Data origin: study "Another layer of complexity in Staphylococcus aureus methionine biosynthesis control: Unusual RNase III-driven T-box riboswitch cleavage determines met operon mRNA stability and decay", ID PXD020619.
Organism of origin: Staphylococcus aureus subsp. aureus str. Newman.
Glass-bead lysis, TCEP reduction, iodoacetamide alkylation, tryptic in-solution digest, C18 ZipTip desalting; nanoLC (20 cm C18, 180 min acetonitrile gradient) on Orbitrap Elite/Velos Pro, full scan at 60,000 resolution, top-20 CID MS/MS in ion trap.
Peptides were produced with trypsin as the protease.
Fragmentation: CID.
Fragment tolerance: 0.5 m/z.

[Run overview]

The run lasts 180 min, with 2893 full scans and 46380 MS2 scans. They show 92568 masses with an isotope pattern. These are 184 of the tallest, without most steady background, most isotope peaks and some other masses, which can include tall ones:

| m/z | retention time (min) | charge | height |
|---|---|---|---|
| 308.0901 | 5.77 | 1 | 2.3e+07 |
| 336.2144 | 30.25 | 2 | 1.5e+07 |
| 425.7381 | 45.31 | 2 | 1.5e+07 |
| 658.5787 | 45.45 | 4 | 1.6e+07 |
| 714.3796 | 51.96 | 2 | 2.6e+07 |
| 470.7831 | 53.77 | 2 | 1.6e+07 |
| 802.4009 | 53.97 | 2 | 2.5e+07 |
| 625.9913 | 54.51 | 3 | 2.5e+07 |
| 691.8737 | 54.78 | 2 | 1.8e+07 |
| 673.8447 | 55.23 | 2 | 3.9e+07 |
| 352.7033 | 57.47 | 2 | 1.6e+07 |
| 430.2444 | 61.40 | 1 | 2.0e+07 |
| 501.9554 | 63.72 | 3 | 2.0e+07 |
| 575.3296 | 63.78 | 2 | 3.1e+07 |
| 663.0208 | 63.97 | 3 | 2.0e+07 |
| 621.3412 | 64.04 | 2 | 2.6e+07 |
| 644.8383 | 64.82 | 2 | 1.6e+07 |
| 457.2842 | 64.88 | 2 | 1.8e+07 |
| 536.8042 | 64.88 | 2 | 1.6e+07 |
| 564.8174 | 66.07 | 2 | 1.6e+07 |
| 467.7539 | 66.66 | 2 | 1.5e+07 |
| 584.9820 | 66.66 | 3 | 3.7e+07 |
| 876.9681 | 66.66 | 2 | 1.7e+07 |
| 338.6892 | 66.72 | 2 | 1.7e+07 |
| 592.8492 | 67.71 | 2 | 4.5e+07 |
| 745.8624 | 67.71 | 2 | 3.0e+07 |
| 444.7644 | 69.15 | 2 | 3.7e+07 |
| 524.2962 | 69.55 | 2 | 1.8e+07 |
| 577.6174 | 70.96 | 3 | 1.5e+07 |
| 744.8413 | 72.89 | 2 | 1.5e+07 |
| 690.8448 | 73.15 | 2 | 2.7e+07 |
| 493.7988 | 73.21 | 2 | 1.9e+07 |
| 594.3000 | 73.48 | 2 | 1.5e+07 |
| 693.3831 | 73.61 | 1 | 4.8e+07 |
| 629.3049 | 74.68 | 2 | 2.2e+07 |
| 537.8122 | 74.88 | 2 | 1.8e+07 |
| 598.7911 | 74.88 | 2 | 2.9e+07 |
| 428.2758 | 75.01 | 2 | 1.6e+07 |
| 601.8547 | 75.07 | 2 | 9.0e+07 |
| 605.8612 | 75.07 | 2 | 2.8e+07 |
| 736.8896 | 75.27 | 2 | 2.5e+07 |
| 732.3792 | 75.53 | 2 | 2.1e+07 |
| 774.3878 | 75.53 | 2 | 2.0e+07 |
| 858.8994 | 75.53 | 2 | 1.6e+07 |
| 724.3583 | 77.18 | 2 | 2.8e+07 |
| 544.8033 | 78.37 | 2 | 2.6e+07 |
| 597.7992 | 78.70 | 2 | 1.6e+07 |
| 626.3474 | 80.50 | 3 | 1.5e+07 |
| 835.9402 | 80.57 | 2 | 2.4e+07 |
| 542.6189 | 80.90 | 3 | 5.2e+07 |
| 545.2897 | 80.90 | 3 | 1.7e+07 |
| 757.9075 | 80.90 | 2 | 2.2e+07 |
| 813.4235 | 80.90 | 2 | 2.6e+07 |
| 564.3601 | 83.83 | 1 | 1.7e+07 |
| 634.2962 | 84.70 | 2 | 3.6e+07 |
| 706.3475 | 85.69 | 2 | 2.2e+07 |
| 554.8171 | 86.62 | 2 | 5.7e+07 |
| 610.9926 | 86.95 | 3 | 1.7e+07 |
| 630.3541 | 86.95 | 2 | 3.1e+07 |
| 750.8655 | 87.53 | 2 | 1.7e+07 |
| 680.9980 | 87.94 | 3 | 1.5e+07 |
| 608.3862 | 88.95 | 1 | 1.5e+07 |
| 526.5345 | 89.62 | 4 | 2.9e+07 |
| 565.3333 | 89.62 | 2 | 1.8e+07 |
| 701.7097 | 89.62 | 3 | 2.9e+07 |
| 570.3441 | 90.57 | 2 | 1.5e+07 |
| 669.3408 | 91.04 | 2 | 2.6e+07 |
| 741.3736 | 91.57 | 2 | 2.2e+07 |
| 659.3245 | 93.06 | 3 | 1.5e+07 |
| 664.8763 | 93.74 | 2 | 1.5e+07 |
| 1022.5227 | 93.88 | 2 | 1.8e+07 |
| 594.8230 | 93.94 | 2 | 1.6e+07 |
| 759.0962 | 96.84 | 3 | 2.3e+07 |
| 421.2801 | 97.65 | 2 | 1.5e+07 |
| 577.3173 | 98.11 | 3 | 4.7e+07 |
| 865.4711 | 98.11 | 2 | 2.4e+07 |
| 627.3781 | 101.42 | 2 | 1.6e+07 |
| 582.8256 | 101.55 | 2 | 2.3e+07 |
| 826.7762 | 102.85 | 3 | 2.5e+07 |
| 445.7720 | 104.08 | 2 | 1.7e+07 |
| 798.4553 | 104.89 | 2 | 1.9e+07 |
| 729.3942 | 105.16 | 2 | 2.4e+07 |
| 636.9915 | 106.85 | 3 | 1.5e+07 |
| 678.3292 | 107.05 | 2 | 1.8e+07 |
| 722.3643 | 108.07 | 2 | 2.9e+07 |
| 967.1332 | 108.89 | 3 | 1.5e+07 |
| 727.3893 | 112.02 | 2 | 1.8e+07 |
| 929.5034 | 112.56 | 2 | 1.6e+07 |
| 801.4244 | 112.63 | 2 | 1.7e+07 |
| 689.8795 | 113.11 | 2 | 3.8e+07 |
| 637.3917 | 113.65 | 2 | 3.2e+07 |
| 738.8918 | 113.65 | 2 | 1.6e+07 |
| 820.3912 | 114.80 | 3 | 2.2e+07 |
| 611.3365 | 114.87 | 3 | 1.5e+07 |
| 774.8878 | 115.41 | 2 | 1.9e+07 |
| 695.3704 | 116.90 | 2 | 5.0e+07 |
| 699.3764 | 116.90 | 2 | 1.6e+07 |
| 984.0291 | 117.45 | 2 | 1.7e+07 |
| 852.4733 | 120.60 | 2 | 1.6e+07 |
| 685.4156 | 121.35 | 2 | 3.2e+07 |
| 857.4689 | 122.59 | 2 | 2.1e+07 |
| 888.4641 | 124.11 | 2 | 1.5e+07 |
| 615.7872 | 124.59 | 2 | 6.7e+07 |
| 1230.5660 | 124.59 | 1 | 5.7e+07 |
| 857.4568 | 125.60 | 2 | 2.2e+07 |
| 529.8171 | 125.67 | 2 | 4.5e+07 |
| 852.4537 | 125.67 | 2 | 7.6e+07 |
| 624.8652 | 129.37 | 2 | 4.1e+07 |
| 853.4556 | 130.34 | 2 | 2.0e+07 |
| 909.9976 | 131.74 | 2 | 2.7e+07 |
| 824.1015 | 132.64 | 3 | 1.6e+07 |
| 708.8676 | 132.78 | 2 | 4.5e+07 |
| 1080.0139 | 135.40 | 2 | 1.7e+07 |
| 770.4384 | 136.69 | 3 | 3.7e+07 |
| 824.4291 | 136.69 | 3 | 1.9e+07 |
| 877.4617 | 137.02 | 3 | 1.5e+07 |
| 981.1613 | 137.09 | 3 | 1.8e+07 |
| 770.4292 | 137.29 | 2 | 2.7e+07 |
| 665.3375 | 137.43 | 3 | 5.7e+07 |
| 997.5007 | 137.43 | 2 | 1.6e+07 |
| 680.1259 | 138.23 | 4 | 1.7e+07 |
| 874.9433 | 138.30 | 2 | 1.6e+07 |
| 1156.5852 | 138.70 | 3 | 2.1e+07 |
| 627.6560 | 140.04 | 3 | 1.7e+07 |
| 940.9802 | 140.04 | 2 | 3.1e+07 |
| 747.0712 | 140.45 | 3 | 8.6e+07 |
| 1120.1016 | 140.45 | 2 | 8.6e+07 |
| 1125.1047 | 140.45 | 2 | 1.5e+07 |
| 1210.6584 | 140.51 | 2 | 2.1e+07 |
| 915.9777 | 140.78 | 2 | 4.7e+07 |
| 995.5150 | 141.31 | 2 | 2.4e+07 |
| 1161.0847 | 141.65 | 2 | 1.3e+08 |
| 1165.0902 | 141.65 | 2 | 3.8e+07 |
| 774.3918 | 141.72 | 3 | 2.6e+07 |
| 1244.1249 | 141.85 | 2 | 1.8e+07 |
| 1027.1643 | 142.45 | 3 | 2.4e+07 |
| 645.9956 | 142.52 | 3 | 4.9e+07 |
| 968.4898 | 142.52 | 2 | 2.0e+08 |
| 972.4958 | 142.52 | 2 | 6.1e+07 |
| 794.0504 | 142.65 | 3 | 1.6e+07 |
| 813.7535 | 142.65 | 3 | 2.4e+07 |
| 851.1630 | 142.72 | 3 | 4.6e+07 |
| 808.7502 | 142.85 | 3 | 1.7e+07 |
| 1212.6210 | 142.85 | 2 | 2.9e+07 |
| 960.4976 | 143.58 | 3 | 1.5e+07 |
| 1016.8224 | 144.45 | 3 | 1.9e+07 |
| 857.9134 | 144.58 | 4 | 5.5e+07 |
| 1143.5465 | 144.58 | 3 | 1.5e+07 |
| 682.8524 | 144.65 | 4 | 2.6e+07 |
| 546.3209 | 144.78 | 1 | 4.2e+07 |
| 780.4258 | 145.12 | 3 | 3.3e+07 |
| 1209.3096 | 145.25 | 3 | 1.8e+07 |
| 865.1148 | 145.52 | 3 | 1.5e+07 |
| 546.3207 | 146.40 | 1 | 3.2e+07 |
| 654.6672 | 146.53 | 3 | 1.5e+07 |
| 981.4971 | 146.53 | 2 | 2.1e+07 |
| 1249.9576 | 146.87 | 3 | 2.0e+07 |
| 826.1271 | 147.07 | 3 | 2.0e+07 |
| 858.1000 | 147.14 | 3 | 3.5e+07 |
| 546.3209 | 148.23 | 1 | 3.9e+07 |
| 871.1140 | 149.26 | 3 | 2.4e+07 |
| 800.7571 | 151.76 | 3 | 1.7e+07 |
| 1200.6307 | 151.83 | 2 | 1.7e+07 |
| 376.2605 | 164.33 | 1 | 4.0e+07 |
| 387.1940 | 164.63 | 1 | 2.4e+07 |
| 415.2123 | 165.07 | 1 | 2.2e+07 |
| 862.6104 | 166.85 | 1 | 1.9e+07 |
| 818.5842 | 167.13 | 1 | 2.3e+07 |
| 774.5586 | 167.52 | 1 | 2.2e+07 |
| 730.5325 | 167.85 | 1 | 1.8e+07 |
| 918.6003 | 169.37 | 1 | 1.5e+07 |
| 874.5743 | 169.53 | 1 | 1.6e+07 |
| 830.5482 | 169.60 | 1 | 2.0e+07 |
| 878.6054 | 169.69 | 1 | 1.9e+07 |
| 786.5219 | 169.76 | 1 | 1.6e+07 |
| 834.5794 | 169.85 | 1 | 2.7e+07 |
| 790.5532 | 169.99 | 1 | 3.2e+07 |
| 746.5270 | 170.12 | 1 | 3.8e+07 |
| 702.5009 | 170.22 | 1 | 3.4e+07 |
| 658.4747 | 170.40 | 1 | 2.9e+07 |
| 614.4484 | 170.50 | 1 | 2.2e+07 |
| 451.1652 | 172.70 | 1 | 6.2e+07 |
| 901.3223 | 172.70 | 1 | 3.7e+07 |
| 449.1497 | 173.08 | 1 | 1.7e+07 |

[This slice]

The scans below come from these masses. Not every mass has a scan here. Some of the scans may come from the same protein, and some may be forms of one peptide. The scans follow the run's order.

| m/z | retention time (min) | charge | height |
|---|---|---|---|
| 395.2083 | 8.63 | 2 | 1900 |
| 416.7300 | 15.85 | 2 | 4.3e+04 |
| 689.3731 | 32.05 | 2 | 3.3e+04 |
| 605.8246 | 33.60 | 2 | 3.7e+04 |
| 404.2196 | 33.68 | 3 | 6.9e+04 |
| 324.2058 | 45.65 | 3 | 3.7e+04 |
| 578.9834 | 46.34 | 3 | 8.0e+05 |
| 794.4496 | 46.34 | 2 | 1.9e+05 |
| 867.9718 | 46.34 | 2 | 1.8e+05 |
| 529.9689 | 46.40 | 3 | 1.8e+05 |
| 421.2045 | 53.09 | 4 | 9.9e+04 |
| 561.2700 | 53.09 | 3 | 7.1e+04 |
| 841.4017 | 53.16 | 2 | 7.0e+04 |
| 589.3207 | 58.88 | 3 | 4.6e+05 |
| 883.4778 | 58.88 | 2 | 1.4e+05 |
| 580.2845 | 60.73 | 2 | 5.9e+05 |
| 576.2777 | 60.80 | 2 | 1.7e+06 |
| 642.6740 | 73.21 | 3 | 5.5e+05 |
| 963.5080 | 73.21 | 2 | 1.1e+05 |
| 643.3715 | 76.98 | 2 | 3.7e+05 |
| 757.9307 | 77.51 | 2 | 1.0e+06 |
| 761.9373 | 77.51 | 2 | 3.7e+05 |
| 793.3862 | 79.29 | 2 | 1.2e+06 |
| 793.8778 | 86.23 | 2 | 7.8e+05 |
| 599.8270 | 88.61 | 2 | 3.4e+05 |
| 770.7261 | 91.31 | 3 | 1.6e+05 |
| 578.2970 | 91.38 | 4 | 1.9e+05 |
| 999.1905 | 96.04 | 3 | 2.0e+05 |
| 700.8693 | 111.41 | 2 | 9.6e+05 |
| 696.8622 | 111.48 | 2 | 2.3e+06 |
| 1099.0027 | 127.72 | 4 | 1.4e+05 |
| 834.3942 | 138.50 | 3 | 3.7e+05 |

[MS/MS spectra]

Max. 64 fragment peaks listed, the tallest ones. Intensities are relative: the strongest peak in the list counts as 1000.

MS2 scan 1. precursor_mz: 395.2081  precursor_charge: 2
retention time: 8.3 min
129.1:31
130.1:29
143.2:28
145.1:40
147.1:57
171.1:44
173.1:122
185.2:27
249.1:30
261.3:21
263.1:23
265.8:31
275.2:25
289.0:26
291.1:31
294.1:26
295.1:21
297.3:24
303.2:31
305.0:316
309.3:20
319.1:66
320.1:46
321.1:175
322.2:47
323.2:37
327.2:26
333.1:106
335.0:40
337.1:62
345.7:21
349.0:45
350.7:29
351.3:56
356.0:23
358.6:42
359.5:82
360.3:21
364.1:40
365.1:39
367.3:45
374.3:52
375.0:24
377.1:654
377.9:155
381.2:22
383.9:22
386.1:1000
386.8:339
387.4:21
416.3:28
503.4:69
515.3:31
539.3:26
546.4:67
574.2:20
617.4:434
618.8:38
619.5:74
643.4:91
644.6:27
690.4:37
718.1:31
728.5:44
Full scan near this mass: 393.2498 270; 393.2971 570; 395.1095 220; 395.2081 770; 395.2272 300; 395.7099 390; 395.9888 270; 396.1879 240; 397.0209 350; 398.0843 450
Annotated peaks:
147.1  y1
275.2  y2
374.3  y3
503.4  y4
617.4  y5
359.5  y6^2+
173.1  b2
416.3  b4
515.3  b5
643.4  b6
145.1  a2
386.1  prec-H2O^2+
644.6  b6 iso1
First choice: ATNEVQK - 98%

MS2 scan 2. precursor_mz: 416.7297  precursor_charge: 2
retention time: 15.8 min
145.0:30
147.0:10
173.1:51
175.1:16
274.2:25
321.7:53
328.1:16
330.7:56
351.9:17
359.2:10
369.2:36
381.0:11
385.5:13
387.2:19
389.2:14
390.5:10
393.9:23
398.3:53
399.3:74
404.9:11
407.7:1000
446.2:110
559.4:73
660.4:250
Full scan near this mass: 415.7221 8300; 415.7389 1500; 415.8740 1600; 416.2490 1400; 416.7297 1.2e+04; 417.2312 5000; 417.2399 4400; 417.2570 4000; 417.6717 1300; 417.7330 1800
Annotated peaks:
389.2  y3
446.2  y4
559.4  y5
660.4  y6
330.7  y6^2+
173.1  b2
274.2  b3
387.2  b4
321.7  y6-H2O^2+
369.2  b4-H2O
145.0  a2
407.7  prec-H2O^2+
First choice: TATLGNQK - 99%

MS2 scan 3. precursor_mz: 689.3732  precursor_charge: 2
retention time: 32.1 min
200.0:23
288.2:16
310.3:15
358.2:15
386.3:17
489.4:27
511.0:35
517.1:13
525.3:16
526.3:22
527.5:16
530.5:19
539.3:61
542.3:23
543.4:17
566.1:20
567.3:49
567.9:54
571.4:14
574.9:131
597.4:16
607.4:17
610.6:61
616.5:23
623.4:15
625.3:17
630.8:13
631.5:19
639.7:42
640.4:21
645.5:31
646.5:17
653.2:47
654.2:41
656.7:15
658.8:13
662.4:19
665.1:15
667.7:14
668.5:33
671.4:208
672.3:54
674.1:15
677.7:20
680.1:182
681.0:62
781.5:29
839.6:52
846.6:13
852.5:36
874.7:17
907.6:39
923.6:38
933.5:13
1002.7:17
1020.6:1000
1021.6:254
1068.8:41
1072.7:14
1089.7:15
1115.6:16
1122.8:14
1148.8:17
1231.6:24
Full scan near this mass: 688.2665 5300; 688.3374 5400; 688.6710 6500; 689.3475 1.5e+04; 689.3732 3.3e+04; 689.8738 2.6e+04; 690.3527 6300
Annotated peaks:
539.3  y4
668.5  y5
781.5  y6
852.5  y7
1020.6  y9
511.0  y9^2+
574.9  y10^2+
610.6  y11^2+
526.3  b6
839.6  b9
1068.8  b11
1231.6  b12
680.1  prec-H2O^2+
1021.6  y9 iso1
First choice: SAAKPAALETQYK - 99%

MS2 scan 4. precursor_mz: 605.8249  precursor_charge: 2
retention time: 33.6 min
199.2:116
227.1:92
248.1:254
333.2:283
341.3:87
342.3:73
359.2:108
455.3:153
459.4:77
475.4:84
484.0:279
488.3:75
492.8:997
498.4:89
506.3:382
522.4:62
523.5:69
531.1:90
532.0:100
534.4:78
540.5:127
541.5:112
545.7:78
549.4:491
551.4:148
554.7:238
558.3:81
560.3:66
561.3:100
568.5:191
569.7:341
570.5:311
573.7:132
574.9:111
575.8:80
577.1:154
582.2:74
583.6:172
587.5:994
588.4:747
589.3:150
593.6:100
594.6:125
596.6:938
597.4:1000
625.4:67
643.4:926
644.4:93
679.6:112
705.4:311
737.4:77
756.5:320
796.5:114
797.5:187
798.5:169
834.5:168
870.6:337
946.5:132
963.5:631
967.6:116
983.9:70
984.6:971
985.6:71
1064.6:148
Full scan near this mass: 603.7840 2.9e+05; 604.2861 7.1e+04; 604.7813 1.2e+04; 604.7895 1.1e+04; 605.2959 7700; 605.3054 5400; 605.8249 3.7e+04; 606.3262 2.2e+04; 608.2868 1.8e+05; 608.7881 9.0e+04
Annotated peaks:
506.3  y4
643.4  y5
756.5  y6
870.6  y7
984.6  y8
492.8  y8^2+
549.4  y9^2+
227.1  b2
341.3  b3
455.3  b4
568.5  b5
705.4  b6
834.5  b7
963.5  b8
1064.6  b9
359.2  y3-H2O
488.3  y4-H2O
625.4  y5-H2O
551.4  b5-NH3
946.5  b8-NH3
199.2  a2
596.6  prec-H2O^2+
644.4  y5 iso1
985.6  y8 iso1
First choice: LLNNIHEETK - 99%

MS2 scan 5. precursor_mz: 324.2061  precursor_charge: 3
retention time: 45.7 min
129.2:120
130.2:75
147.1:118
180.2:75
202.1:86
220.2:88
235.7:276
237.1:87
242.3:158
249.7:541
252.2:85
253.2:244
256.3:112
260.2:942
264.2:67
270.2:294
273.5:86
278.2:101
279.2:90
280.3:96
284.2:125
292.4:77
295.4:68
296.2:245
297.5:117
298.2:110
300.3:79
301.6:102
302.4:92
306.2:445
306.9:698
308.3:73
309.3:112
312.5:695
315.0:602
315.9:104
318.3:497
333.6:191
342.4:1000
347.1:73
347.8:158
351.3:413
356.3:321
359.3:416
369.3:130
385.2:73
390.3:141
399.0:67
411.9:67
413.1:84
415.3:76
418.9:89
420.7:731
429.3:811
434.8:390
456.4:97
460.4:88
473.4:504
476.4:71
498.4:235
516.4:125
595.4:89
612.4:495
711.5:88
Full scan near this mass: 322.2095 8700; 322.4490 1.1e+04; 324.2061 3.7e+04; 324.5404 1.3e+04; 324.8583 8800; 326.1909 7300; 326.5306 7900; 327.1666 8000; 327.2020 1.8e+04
Annotated peaks:
147.1  y1
260.2  y2
359.3  y3
180.2  y3^2+
473.4  y4
237.1  y4^2+
351.3  y6^2+
429.3  y7^2+
270.2  b2
369.3  b3
498.4  b4
249.7  b4^2+
612.4  b5
306.9  b5^2+
711.5  b6
356.3  b6^2+
413.1  b7^2+
252.2  b2-H2O
253.2  b2-NH3
242.3  a2 or y2-H2O
318.3  prec-H2O^3+
First choice: IRVENVLK - 99%

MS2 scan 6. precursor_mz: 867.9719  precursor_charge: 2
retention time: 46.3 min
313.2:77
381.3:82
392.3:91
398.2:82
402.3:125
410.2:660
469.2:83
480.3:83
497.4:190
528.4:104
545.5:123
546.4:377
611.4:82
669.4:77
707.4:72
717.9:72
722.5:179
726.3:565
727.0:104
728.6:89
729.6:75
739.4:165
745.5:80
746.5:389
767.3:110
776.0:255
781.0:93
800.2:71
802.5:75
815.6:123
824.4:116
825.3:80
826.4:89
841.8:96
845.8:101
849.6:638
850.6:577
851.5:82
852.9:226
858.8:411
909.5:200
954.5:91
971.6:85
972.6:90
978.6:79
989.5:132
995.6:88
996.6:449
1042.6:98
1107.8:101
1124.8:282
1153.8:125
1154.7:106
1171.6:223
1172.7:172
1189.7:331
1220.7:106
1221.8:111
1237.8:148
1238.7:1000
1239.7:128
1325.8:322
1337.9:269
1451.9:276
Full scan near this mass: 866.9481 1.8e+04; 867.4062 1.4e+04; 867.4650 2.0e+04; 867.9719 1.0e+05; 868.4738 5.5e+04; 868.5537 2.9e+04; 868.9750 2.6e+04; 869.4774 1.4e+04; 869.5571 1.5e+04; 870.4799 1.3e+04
Annotated peaks:
313.2  y3
410.2  y4
546.4  y5
746.5  y7
909.5  y8
996.6  y9
1124.8  y10
1238.7  y11
1337.9  y12
669.4  y12^2+
1451.9  y13
726.3  y13^2+
776.0  y14^2+
824.4  y15^2+
398.2  b4
497.4  b5
611.4  b6
739.4  b7
826.4  b8
989.5  b9
1189.7  b11
1325.8  b12
392.3  y4-H2O
528.4  y5-H2O
728.6  y7-H2O
978.6  y9-H2O
815.6  y15-H2O^2+
381.3  b4-NH3
480.3  b5-NH3
722.5  b7-NH3
971.6  b9-H2O
1171.6  b11-H2O
469.2  a5
858.8  prec-H2O^2+
1239.7  y11 iso1
First choice: SPVNVNQSYSIK[+8.0142]PGTK[+8.0142] - 99%

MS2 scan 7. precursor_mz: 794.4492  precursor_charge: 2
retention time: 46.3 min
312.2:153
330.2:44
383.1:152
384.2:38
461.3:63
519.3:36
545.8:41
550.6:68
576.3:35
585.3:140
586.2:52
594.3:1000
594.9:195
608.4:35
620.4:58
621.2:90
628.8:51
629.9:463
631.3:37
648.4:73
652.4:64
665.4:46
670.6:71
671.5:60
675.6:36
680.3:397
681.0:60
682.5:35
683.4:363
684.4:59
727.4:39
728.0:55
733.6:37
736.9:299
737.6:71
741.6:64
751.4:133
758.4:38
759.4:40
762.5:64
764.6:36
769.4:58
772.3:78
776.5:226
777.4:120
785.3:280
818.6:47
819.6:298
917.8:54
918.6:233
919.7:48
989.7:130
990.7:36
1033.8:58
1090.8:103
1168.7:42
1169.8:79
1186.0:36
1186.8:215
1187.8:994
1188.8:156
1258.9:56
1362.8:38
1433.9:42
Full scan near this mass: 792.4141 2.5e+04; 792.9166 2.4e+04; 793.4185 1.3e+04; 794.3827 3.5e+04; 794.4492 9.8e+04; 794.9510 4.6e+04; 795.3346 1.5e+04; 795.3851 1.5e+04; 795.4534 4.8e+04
Annotated peaks:
683.4  y7
819.6  y8
918.6  y9
989.7  y10
1090.8  y11
1187.8  y12
594.3  y12^2+
1258.9  y13
629.9  y13^2+
680.3  y14^2+
736.9  y15^2+
330.2  b3
769.4  b8
1362.8  b14
1433.9  b15
665.4  y7-H2O
1169.8  y12-H2O
312.2  b3-H2O
383.1  b4-H2O
652.4  b7-H2O
751.4  b8-H2O
1186.8  b12-H2O
785.3  prec-H2O^2+
684.4  y7 iso1
919.7  y9 iso1
990.7  y10 iso1
1188.8  y12 iso1
First choice: DLTAPTAVK[+8.0142]PTTSAAK[+8.0142] - 99%

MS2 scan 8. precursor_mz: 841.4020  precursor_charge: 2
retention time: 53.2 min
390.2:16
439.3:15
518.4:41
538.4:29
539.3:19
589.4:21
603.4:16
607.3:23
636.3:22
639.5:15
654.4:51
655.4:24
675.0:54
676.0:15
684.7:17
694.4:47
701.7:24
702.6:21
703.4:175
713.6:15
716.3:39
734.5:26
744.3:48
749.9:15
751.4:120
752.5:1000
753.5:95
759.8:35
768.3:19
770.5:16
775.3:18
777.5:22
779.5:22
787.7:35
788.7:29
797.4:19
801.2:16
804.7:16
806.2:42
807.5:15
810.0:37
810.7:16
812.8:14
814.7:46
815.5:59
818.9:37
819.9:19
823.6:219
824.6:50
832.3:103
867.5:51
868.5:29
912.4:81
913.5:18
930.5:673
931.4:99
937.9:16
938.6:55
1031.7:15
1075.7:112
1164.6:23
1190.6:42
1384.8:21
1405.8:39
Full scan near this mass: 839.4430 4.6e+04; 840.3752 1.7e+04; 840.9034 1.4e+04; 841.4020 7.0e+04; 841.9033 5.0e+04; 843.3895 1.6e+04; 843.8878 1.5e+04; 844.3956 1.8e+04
Annotated peaks:
518.4  y4
655.4  y5
752.5  y6
867.5  y7
938.6  y8
1075.7  y9
538.4  y9^2+
1190.6  y10
675.0  y12^2+
1405.8  y13
703.4  y13^2+
607.3  b6
744.3  b7
815.5  b8
930.5  b9
1164.6  b11
1384.8  b13
734.5  y6-H2O
694.4  y13-H2O^2+
589.4  b6-H2O
797.4  b8-H2O
912.4  b9-H2O
716.3  a7
832.3  prec-H2O^2+
753.5  y6 iso1
868.5  y7 iso1
913.5  b9-H2O iso1
931.4  b9 iso1
First choice: YLGGTDHADPHGYLR[+10.0083] - 99%

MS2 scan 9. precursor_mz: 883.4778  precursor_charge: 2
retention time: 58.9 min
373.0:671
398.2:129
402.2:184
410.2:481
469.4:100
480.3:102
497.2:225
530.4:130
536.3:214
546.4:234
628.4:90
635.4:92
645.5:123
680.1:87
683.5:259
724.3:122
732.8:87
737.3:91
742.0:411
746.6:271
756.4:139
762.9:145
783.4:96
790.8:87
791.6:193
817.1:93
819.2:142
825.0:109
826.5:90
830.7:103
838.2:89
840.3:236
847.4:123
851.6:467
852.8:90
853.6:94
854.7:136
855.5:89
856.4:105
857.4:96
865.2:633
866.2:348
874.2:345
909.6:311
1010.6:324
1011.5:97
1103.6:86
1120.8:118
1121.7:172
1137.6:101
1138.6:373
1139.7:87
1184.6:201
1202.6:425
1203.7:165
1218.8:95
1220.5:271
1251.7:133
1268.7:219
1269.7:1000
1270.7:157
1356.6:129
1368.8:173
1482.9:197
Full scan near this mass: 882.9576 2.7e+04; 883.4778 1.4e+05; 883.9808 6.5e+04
Annotated peaks:
410.2  y4
546.4  y5
645.5  y6
746.6  y7
909.6  y8
1010.6  y9
1138.6  y10
1269.7  y11
635.4  y11^2+
1368.8  y12
1482.9  y13
742.0  y13^2+
791.6  y14^2+
398.2  b4
497.2  b5
628.4  b6
756.4  b7
1220.5  b11
1356.6  b12
1251.7  y11-H2O
480.3  b5-NH3
1202.6  b11-H2O
840.3  y15^2+ or b8-NH3
1121.7  b10 or y10-NH3
874.2  prec-H2O^2+
1011.5  y9 iso1
1139.7  y10 iso1
1203.7  b11-H2O iso1
1270.7  y11 iso1
First choice: SPVNVMQTYTVK[+8.0142]PGTK[+8.0142] - 99%

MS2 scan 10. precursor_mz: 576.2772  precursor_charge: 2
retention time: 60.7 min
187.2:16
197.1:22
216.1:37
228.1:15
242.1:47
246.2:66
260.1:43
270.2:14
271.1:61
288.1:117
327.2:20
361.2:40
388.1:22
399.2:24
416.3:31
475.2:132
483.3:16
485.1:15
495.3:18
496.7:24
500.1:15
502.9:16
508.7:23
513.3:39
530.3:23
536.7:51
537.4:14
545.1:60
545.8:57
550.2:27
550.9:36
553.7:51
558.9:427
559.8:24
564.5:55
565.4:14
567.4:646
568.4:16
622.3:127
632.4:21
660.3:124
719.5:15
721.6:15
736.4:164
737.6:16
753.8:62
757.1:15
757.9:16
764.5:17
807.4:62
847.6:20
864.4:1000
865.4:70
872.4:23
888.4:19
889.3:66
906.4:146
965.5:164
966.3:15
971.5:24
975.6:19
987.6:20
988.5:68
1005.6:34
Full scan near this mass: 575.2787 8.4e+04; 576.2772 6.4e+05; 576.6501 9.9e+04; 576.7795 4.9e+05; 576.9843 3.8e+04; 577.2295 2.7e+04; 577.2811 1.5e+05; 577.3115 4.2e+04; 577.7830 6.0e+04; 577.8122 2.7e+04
Annotated peaks:
246.2  y2
361.2  y3
475.2  y4
622.3  y5
736.4  y6
807.4  y7
864.4  y8
965.5  y9
288.1  b2
416.3  b4
530.3  b5
906.4  b8
1005.6  b9
327.2  b3-H2O
399.2  b4-NH3
513.3  b5-NH3
660.3  b6-NH3
889.3  b8-NH3
987.6  b9-H2O
988.5  b9-NH3
260.1  a2
388.1  a4
567.4  prec-H2O^2+
737.6  y6 iso1
865.4  y8 iso1
966.3  y9 iso1
First choice: WTGANFNDVK - 99%

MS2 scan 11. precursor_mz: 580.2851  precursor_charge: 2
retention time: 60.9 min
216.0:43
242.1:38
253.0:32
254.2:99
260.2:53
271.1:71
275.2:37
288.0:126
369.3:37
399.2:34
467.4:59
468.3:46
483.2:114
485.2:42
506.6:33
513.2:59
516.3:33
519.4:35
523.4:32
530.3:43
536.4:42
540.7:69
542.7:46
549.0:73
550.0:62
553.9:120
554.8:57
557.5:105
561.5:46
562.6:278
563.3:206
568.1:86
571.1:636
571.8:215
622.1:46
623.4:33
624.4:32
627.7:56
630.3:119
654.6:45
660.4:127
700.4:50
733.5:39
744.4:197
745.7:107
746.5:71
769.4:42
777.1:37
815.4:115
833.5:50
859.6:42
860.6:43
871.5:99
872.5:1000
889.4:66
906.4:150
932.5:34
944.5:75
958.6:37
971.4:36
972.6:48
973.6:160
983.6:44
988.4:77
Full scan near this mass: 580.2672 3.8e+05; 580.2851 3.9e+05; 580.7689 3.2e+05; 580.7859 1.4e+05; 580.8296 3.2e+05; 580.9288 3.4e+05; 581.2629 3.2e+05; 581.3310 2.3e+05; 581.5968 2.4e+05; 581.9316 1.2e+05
Against scan 10, the neutral mass is about 8.02 Da heavier. The peaks in common include that scan's b5 and b8. Moved by the same mass: scan 10's y2 to 254.2, y3 to 369.3, y4 to 483.2, y5 to 630.3, y6 to 744.4.
Annotated peaks:
254.2  y2
369.3  y3
483.2  y4
630.3  y5
744.4  y6
815.4  y7
872.5  y8
973.6  y9
530.3  b5
906.4  b8
513.2  b5-NH3
660.4  b6-NH3
889.4  b8-NH3
988.4  b9-NH3
260.2  a2
571.1  prec-H2O^2+
First choice: WTGANFNDVK[+8.0142] - 99%

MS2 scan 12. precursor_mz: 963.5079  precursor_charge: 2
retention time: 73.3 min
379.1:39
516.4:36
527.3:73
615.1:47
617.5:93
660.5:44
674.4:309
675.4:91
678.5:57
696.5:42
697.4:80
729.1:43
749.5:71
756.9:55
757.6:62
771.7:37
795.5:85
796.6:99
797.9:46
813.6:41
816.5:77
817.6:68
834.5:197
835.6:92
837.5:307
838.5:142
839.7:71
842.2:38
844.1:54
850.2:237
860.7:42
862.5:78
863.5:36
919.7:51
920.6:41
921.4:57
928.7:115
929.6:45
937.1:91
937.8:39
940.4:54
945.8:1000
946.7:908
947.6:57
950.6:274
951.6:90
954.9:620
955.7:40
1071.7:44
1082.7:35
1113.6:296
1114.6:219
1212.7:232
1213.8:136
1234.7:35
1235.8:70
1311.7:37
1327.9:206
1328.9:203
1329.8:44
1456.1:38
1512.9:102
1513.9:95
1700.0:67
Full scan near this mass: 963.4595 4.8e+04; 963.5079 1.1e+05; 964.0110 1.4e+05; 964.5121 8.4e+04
Annotated peaks:
516.4  y4
617.5  y5
674.4  y6
837.5  y7
950.6  y8
1113.6  y9
1212.7  y10
1327.9  y11
1512.9  y13
756.9  y13^2+
850.2  y15^2+
813.6  b8
696.5  b7-H2O
697.4  b7-NH3
795.5  b8-H2O
796.6  b8-NH3
1071.7  b10-H2O
1234.7  b11-H2O
1235.8  b11-NH3
954.9  prec-H2O^2+
675.4  y6 iso1
838.5  y7 iso1
951.6  y8 iso1
1114.6  y9 iso1
1213.8  y10 iso1
1328.9  y11 iso1
1513.9  y13 iso1
First choice: QVSVGKDVYLYGTINNR - 99%

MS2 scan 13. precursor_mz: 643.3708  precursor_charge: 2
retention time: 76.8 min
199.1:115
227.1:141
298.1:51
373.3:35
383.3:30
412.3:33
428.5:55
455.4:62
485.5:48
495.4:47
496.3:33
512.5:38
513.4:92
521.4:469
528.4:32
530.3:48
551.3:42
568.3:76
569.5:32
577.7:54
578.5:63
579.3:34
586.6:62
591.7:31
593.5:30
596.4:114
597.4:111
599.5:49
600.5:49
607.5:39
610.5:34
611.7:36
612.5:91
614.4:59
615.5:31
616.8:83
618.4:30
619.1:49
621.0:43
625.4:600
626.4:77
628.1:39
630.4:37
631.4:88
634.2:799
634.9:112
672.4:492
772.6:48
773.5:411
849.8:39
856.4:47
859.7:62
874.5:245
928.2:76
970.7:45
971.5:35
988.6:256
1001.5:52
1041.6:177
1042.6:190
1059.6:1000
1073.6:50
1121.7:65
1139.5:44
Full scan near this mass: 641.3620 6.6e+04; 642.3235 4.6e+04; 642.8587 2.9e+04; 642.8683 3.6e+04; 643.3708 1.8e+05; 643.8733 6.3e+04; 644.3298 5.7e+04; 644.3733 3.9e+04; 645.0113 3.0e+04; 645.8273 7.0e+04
Annotated peaks:
373.3  y3
672.4  y6
773.5  y7
874.5  y8
988.6  y9
1059.6  y10
530.3  y10^2+
227.1  b2
298.1  b3
412.3  b4
513.4  b5
614.4  b6
856.4  y8-H2O
1041.6  y10-H2O
1042.6  y10-NH3
521.4  y10-H2O^2+
495.4  b5-H2O
596.4  b6-H2O
1121.7  b11-H2O
199.1  a2
634.2  prec-H2O^2+
615.5  b6 iso1
First choice: IIANTTPSDLLK - 99%

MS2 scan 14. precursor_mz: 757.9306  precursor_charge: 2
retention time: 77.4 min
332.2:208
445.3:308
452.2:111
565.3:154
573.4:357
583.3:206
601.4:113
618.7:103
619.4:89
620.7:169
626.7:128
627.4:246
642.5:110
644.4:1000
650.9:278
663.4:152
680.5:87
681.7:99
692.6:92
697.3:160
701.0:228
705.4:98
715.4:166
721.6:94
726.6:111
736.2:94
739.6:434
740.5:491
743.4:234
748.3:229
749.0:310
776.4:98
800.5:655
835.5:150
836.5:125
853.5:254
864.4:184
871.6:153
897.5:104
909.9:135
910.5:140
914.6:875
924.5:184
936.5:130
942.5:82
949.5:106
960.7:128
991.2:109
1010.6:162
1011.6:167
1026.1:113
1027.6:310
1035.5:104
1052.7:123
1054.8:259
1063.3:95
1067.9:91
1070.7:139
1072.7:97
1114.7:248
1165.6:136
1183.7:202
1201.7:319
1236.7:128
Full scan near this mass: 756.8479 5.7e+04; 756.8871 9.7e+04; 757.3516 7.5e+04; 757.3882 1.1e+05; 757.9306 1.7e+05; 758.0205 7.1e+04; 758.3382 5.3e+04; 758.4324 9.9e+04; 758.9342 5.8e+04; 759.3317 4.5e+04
Annotated peaks:
332.2  y3
445.3  y4
573.4  y5
644.4  y6
743.4  y7
800.5  y8
914.6  y9
1027.6  y10
1114.7  y11
1201.7  y12
650.9  y13^2+
601.4  b6
715.4  b7
871.6  b9
942.5  b10
1070.7  b11
1183.7  b12
897.5  y9-NH3
1010.6  y10-NH3
583.3  b6-H2O
697.3  b7-H2O
853.5  b9-H2O
924.5  b10-H2O
1052.7  b11-H2O
1165.6  b12-H2O
749.0  prec-H2O^2+
First choice: LTVSSLNGVAQINAK - 99%

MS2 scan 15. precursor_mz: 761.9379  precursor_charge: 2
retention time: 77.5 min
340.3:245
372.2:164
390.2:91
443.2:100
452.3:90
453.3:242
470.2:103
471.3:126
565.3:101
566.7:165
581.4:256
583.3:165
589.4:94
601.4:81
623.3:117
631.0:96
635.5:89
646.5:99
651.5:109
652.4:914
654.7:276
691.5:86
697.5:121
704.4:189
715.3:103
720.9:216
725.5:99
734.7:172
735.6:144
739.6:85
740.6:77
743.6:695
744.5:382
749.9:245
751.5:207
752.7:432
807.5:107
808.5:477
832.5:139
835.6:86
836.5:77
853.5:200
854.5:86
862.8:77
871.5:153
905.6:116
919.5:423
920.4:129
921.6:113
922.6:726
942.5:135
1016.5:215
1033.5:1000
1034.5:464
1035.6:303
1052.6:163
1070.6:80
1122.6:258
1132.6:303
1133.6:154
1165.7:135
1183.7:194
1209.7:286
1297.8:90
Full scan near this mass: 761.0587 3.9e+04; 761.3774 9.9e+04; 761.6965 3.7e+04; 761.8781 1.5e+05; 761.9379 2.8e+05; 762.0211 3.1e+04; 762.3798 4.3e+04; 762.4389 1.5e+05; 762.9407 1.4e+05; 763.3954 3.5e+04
Compared with scan 14, the neutral mass is about 8.01 Da heavier. Shared peaks include that scan's b6, b7, b9, b10, b11 and b12. Moved by the same mass: scan 14's y3 to 340.3, y4 to 453.3, y5 to 581.4, y6 to 652.4, y7 to 751.5.
Annotated peaks:
340.3  y3
453.3  y4
581.4  y5
652.4  y6
751.5  y7
808.5  y8
922.6  y9
1035.6  y10
1122.6  y11
1209.7  y12
601.4  b6
715.3  b7
871.5  b9
942.5  b10
1070.6  b11
1183.7  b12
1297.8  b13
470.2  b5-H2O
583.3  b6-H2O
697.5  b7-H2O
853.5  b9-H2O
1052.6  b11-H2O
1165.7  b12-H2O
752.7  prec-H2O^2+
First choice: LTVSSLNGVAQINAK[+8.0142] - 99%

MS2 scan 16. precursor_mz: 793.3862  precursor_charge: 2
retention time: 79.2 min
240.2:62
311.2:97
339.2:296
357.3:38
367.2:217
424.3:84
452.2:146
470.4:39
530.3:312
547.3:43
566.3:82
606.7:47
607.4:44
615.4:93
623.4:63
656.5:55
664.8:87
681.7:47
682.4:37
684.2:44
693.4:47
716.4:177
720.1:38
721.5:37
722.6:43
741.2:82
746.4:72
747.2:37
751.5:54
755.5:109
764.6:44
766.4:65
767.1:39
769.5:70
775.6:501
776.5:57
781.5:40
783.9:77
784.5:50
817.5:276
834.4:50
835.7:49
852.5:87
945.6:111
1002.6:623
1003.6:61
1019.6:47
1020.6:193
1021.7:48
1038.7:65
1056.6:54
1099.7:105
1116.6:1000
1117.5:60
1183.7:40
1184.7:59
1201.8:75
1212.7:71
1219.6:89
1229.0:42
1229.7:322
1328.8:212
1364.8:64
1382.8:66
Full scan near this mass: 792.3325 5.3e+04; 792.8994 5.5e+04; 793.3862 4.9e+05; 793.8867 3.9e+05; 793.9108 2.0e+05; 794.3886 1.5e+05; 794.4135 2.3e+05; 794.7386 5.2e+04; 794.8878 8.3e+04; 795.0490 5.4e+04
Annotated peaks:
367.2  y3
530.3  y4
716.4  y5
817.5  y6
945.6  y7
1002.6  y8
1116.6  y9
1229.7  y10
615.4  y10^2+
1328.8  y11
664.8  y11^2+
357.3  b3
470.4  b4
769.5  b7
1056.6  b9
1219.6  b10
1382.8  b11
1212.7  y10-NH3
240.2  b2-H2O
339.2  b3-H2O
452.2  b4-H2O
566.3  b5-H2O
623.4  b6-H2O
751.5  b7-H2O
852.5  b8-H2O
1038.7  b9-H2O
1201.8  b10-H2O
1364.8  b11-H2O
784.5  prec-H2O^2+
1003.6  y8 iso1
1117.5  y9 iso1
First choice: EQVINGQTWYYGK - 99%

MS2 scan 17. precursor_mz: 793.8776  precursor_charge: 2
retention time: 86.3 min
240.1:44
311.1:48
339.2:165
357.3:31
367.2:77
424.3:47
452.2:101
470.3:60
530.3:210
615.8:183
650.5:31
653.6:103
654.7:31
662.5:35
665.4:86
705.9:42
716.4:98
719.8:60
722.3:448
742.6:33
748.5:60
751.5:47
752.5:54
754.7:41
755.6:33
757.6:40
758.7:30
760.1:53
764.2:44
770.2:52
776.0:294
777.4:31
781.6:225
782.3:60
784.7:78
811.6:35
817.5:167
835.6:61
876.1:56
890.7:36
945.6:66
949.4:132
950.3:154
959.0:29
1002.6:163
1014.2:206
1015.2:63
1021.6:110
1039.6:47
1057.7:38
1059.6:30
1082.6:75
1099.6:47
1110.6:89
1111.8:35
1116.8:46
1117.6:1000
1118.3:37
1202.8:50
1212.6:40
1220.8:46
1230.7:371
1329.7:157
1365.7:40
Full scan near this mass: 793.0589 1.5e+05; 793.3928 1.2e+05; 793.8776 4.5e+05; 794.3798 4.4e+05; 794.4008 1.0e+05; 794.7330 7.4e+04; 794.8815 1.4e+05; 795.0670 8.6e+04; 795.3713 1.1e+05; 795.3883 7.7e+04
Relative to scan 16, this peptide measures about 0.98 Da heavier. The peaks in common include scan 16's b4, y3, y4, y5, y6, y7, y8 and y10^2+.
Annotated peaks:
367.2  y3
530.3  y4
716.4  y5
817.5  y6
945.6  y7
1002.6  y8
1117.6  y9
1230.7  y10
615.8  y10^2+
1329.7  y11
665.4  y11^2+
357.3  b3
470.3  b4
1099.6  y9-H2O
1212.6  y10-H2O
240.1  b2-H2O
339.2  b3-H2O
452.2  b4-H2O
752.5  b7-H2O
1039.6  b9-H2O
1202.8  b10-H2O
1365.7  b11-H2O
First choice: EQVIN[+0.9840]GQTWYYGK - 99%

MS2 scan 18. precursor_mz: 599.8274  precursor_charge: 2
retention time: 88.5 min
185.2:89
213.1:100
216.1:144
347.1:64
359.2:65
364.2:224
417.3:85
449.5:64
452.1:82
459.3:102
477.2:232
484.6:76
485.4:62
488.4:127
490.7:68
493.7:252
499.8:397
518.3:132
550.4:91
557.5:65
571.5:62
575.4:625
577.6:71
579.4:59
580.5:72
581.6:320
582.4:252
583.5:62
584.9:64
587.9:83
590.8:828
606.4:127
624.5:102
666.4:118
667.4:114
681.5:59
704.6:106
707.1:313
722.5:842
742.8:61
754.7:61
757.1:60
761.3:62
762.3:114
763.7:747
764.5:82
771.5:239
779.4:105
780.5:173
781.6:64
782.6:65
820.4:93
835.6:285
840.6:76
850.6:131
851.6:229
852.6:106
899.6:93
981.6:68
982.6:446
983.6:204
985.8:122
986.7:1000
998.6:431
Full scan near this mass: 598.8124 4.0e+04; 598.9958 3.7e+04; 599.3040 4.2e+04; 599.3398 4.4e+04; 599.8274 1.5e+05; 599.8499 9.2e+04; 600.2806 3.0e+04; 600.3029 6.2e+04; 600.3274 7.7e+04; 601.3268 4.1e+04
Annotated peaks:
417.3  y4
518.3  y5
575.4  y6
722.5  y7
835.6  y8
998.6  y9
499.8  y9^2+
364.2  b3
477.2  b4
624.5  b5
681.5  b6
782.6  b7
557.5  y6-H2O
981.6  y9-NH3
459.3  b4-H2O
606.4  b5-H2O
449.5  a4
590.8  prec-H2O^2+
First choice: SIYLFGTVNGK - 99%

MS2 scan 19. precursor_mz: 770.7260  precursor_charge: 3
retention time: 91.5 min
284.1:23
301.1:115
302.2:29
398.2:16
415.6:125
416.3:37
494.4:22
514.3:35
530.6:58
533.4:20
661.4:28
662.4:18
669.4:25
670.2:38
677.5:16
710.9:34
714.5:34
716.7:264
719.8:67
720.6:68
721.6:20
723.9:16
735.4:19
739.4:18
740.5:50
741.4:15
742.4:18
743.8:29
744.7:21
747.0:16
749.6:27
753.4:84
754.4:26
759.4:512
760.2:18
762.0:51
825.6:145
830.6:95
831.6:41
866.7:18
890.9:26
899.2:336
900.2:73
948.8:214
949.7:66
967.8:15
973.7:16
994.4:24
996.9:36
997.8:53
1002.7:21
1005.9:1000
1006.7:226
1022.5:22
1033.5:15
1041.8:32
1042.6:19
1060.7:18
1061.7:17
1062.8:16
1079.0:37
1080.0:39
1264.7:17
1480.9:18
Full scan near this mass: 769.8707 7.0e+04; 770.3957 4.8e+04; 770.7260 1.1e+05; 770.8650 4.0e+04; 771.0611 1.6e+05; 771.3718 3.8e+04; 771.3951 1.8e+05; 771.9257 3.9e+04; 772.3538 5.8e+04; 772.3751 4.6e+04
Annotated peaks:
830.6  y7
530.6  y9^2+
669.4  y11^2+
740.5  y13^2+
825.6  y15^2+
899.2  y16^2+
948.8  y17^2+
1005.9  y18^2+
716.7  y19^3+
301.1  b2
514.3  b4
661.4  b5
1041.8  y9-H2O
1042.6  y9-H2O iso1
First choice: YHNVFGIAAYDNDPLR[+10.0083]EGIK[+8.0142] - 99%

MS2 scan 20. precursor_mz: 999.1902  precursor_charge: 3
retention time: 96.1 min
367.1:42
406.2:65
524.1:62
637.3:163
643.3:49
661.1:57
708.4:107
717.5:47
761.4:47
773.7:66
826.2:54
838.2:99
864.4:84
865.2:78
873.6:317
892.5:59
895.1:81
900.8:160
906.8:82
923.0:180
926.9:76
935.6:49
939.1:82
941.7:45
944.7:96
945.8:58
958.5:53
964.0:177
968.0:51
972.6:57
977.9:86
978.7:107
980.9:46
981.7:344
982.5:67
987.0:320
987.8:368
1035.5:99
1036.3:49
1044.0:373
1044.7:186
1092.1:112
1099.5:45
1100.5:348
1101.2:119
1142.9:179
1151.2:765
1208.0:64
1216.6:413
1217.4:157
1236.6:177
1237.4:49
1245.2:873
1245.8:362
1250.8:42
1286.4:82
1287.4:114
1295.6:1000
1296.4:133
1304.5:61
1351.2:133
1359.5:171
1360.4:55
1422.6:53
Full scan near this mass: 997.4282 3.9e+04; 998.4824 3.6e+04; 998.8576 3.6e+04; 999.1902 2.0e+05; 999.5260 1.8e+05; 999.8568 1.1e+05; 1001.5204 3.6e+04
Annotated peaks:
637.3  y5
717.5  y12^2+
838.2  y14^2+
873.6  y15^2+
923.0  y16^2+
987.0  y17^2+
1044.0  y18^2+
1100.5  y19^2+
1151.2  y20^2+
1245.2  y22^2+
1295.6  y23^2+
864.4  y23^3+
1359.5  y24^2+
406.2  b3
892.5  b8-NH3
1304.5  b12-NH3
1216.6  y21^2+ or y10-H2O
1351.2  y24-NH3^2+ or y24-H2O^2+
First choice: YNQTGMTLNQVAQIQAGLQYK[+8.0142]PQVQR[+10.0083] - 50%; YNQTGMTLNQVAQLQAGLQYK[+8.0142]PQVQR[+10.0083] - 50%

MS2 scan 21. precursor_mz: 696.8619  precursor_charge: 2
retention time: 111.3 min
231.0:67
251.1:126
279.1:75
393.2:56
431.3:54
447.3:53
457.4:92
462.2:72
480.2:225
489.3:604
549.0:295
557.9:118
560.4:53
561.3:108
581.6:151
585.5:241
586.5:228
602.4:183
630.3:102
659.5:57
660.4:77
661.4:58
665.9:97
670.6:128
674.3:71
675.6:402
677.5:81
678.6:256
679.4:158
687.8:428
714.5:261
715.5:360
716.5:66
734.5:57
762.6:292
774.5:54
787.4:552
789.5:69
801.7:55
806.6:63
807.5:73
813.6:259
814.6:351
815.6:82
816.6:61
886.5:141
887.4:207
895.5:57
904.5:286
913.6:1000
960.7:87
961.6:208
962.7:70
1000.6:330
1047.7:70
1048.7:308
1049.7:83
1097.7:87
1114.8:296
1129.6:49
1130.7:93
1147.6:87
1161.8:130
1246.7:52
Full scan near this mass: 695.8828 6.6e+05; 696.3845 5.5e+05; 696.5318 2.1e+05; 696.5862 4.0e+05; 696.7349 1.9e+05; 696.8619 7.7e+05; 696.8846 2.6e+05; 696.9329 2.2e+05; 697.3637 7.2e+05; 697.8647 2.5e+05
Annotated peaks:
489.3  y4
602.4  y5
715.5  y6
913.6  y8
457.4  y8^2+
1000.6  y9
1114.8  y10
557.9  y10^2+
279.1  b2
393.2  b3
480.2  b4
904.5  b8
961.6  b9
1147.6  b10
1246.7  b11
585.5  y5-NH3
895.5  y8-H2O
1097.7  y10-NH3
549.0  y10-H2O^2+
462.2  b4-H2O
560.4  b5-NH3
660.4  b6-H2O
774.5  b7-NH3
886.5  b8-H2O
887.4  b8-NH3
1129.6  b10-H2O
1130.7  b10-NH3
251.1  a2
687.8  prec-H2O^2+
716.5  y6 iso1
962.7  b9 iso1
First choice: DYNSPTLIGWVK - 99%

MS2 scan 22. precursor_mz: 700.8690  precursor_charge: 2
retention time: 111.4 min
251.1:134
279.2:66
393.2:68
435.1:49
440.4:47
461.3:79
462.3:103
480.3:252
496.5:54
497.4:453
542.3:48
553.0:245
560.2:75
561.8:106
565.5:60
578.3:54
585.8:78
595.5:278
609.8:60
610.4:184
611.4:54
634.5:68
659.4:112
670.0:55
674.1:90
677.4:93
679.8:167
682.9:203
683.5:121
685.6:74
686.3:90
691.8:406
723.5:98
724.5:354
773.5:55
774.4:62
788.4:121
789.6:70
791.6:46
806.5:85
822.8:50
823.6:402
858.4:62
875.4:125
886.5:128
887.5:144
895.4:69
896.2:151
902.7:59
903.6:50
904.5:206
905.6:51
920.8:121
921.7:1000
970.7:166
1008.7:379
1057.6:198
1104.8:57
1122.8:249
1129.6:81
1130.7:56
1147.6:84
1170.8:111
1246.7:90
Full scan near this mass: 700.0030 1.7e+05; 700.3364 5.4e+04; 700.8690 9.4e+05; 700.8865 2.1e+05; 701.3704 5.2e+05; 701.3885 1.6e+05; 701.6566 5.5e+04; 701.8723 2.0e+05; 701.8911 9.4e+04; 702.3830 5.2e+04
Compared with scan 21, this peptide measures about 8.01 Da heavier. The peaks in common include that scan's b2, b3, b8, b10 and b11. Shifted by that mass, divided by the ion's charge: scan 21's y4 to 497.4, y5 to 610.4, y6 to 723.5, y8 to 921.7, y8^2+ to 461.3.
Annotated peaks:
440.4  y3
497.4  y4
610.4  y5
723.5  y6
921.7  y8
461.3  y8^2+
1008.7  y9
1122.8  y10
279.2  b2
393.2  b3
791.6  b7
904.5  b8
1147.6  b10
1246.7  b11
806.5  y7-H2O
1104.8  y10-H2O
553.0  y10-H2O^2+
634.5  y11-H2O^2+
462.3  b4-H2O
560.2  b5-NH3
773.5  b7-H2O
774.4  b7-NH3
886.5  b8-H2O
887.5  b8-NH3
1129.6  b10-H2O
251.1  a2
480.3  b4 or y4-NH3
691.8  prec-H2O^2+
611.4  y5 iso1
905.6  b8 iso1
First choice: DYNSPTLIGWVK[+8.0142] - 99%

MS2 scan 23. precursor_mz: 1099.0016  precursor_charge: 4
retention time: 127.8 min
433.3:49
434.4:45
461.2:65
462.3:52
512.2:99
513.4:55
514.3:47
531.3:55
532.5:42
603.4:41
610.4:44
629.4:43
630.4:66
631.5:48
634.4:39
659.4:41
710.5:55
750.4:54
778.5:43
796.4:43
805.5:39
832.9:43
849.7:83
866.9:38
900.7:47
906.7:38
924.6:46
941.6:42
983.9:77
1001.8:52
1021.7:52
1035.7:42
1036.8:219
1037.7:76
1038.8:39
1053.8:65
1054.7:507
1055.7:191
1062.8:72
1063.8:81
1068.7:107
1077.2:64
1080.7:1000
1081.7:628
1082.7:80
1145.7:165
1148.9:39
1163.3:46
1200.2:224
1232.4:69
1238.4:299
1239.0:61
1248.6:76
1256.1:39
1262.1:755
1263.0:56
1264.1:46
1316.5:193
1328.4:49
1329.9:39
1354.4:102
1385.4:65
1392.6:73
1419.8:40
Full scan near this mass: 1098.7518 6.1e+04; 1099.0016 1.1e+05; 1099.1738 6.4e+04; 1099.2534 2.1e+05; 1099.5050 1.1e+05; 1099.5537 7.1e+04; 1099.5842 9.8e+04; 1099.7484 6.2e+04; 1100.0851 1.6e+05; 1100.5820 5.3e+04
Annotated peaks:
805.5  y7
1248.6  y11
1419.8  y13
849.7  y15^2+
1163.3  y21^2+
1262.1  y34^3+
610.4  b5
796.4  b7
1354.4  y36^3+ or b36^3+
First choice: SMNNYADYAATQLQYYGLKPDSAEYDGNGTVWTHYAVSK picked at isotope +1 - 80%; SMNNYADYAATQLQYYGLKPDSAEYDGN[+0.9840]GTVWTHYAVSK - 5%

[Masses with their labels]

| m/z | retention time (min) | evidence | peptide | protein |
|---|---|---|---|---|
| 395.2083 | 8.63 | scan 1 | ATNEVQK | atl |
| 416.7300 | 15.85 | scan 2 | TATLGNQK | atl |
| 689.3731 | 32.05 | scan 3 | SAAKPAALETQYK | atl |
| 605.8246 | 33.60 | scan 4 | LLNNIHEETK | SAV2684 |
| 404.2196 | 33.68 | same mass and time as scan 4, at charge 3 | LLNNIHEETK | SAV2684 |
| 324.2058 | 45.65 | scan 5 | IRVENVLK | SAV2684 |
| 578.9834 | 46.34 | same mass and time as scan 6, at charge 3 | SPVNVNQSYSIK[+8.0142]PGTK[+8.0142] | a variant or close relative of atl |
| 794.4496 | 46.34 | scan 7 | DLTAPTAVK[+8.0142]PTTSAAK[+8.0142] | atl |
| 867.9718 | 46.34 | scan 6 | SPVNVNQSYSIK[+8.0142]PGTK[+8.0142] | a variant or close relative of atl |
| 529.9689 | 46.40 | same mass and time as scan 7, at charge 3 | DLTAPTAVK[+8.0142]PTTSAAK[+8.0142] | atl |
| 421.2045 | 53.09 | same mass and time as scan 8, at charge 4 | YLGGTDHADPHGYLR[+10.0083] | atl |
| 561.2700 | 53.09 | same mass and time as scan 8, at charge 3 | YLGGTDHADPHGYLR[+10.0083] | atl |
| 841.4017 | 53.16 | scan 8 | YLGGTDHADPHGYLR[+10.0083] | atl |
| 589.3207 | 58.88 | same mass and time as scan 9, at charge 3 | SPVNVMQTYTVK[+8.0142]PGTK[+8.0142] | atl |
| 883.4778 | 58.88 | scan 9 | SPVNVMQTYTVK[+8.0142]PGTK[+8.0142] | atl |
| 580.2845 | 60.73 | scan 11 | WTGANFNDVK[+8.0142] | a variant or close relative of atl |
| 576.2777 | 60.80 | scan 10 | WTGANFNDVK | a variant or close relative of atl |
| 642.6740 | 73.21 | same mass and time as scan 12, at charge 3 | QVSVGKDVYLYGTINNR | atl |
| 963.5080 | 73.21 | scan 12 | QVSVGKDVYLYGTINNR | atl |
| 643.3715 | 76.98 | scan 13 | IIANTTPSDLLK | SAV2684 |
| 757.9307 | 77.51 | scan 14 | LTVSSLNGVAQINAK | atl |
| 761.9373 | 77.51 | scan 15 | LTVSSLNGVAQINAK[+8.0142] | atl |
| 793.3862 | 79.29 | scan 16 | EQVINGQTWYYGK | atl |
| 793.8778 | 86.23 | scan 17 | EQVIN[+0.9840]GQTWYYGK | atl |
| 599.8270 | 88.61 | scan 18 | SIYLFGTVNGK | atl |
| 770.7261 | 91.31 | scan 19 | YHNVFGIAAYDNDPLR[+10.0083]EGIK[+8.0142] | atl |
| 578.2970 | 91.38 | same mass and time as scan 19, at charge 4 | YHNVFGIAAYDNDPLR[+10.0083]EGIK[+8.0142] | atl |
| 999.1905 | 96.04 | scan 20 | YNQTGMTLNQVAQIQAGLQYK[+8.0142]PQVQR[+10.0083] (I or L uncertain) | atl |
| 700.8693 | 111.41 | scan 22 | DYNSPTLIGWVK[+8.0142] | atl |
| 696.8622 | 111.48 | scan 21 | DYNSPTLIGWVK | atl |
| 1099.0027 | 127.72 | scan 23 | SMNNYADYAATQLQYYGLKPDSAEYDGNGTVWTHYAVSK picked at isotope +1 (uncertain) | atl |
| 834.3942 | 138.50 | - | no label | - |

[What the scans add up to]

- Scans 1, 2, 3, 6, 7, 8, 9, 10, 11, 12, 14, 15, 16, 17, 18, 19, 20, 21, 22 and 23: 16 peptides of Bifunctional autolysin (atl, P0C5Z8) or of its close relatives.
- Scans 4, 5 and 13: 3 peptides of Putative ABC transporter ATP-binding protein SAV2684 (SAV2684, Q99QV7). These scans cover residues 187-196, 225-236 and 416-423 of its 570 residues.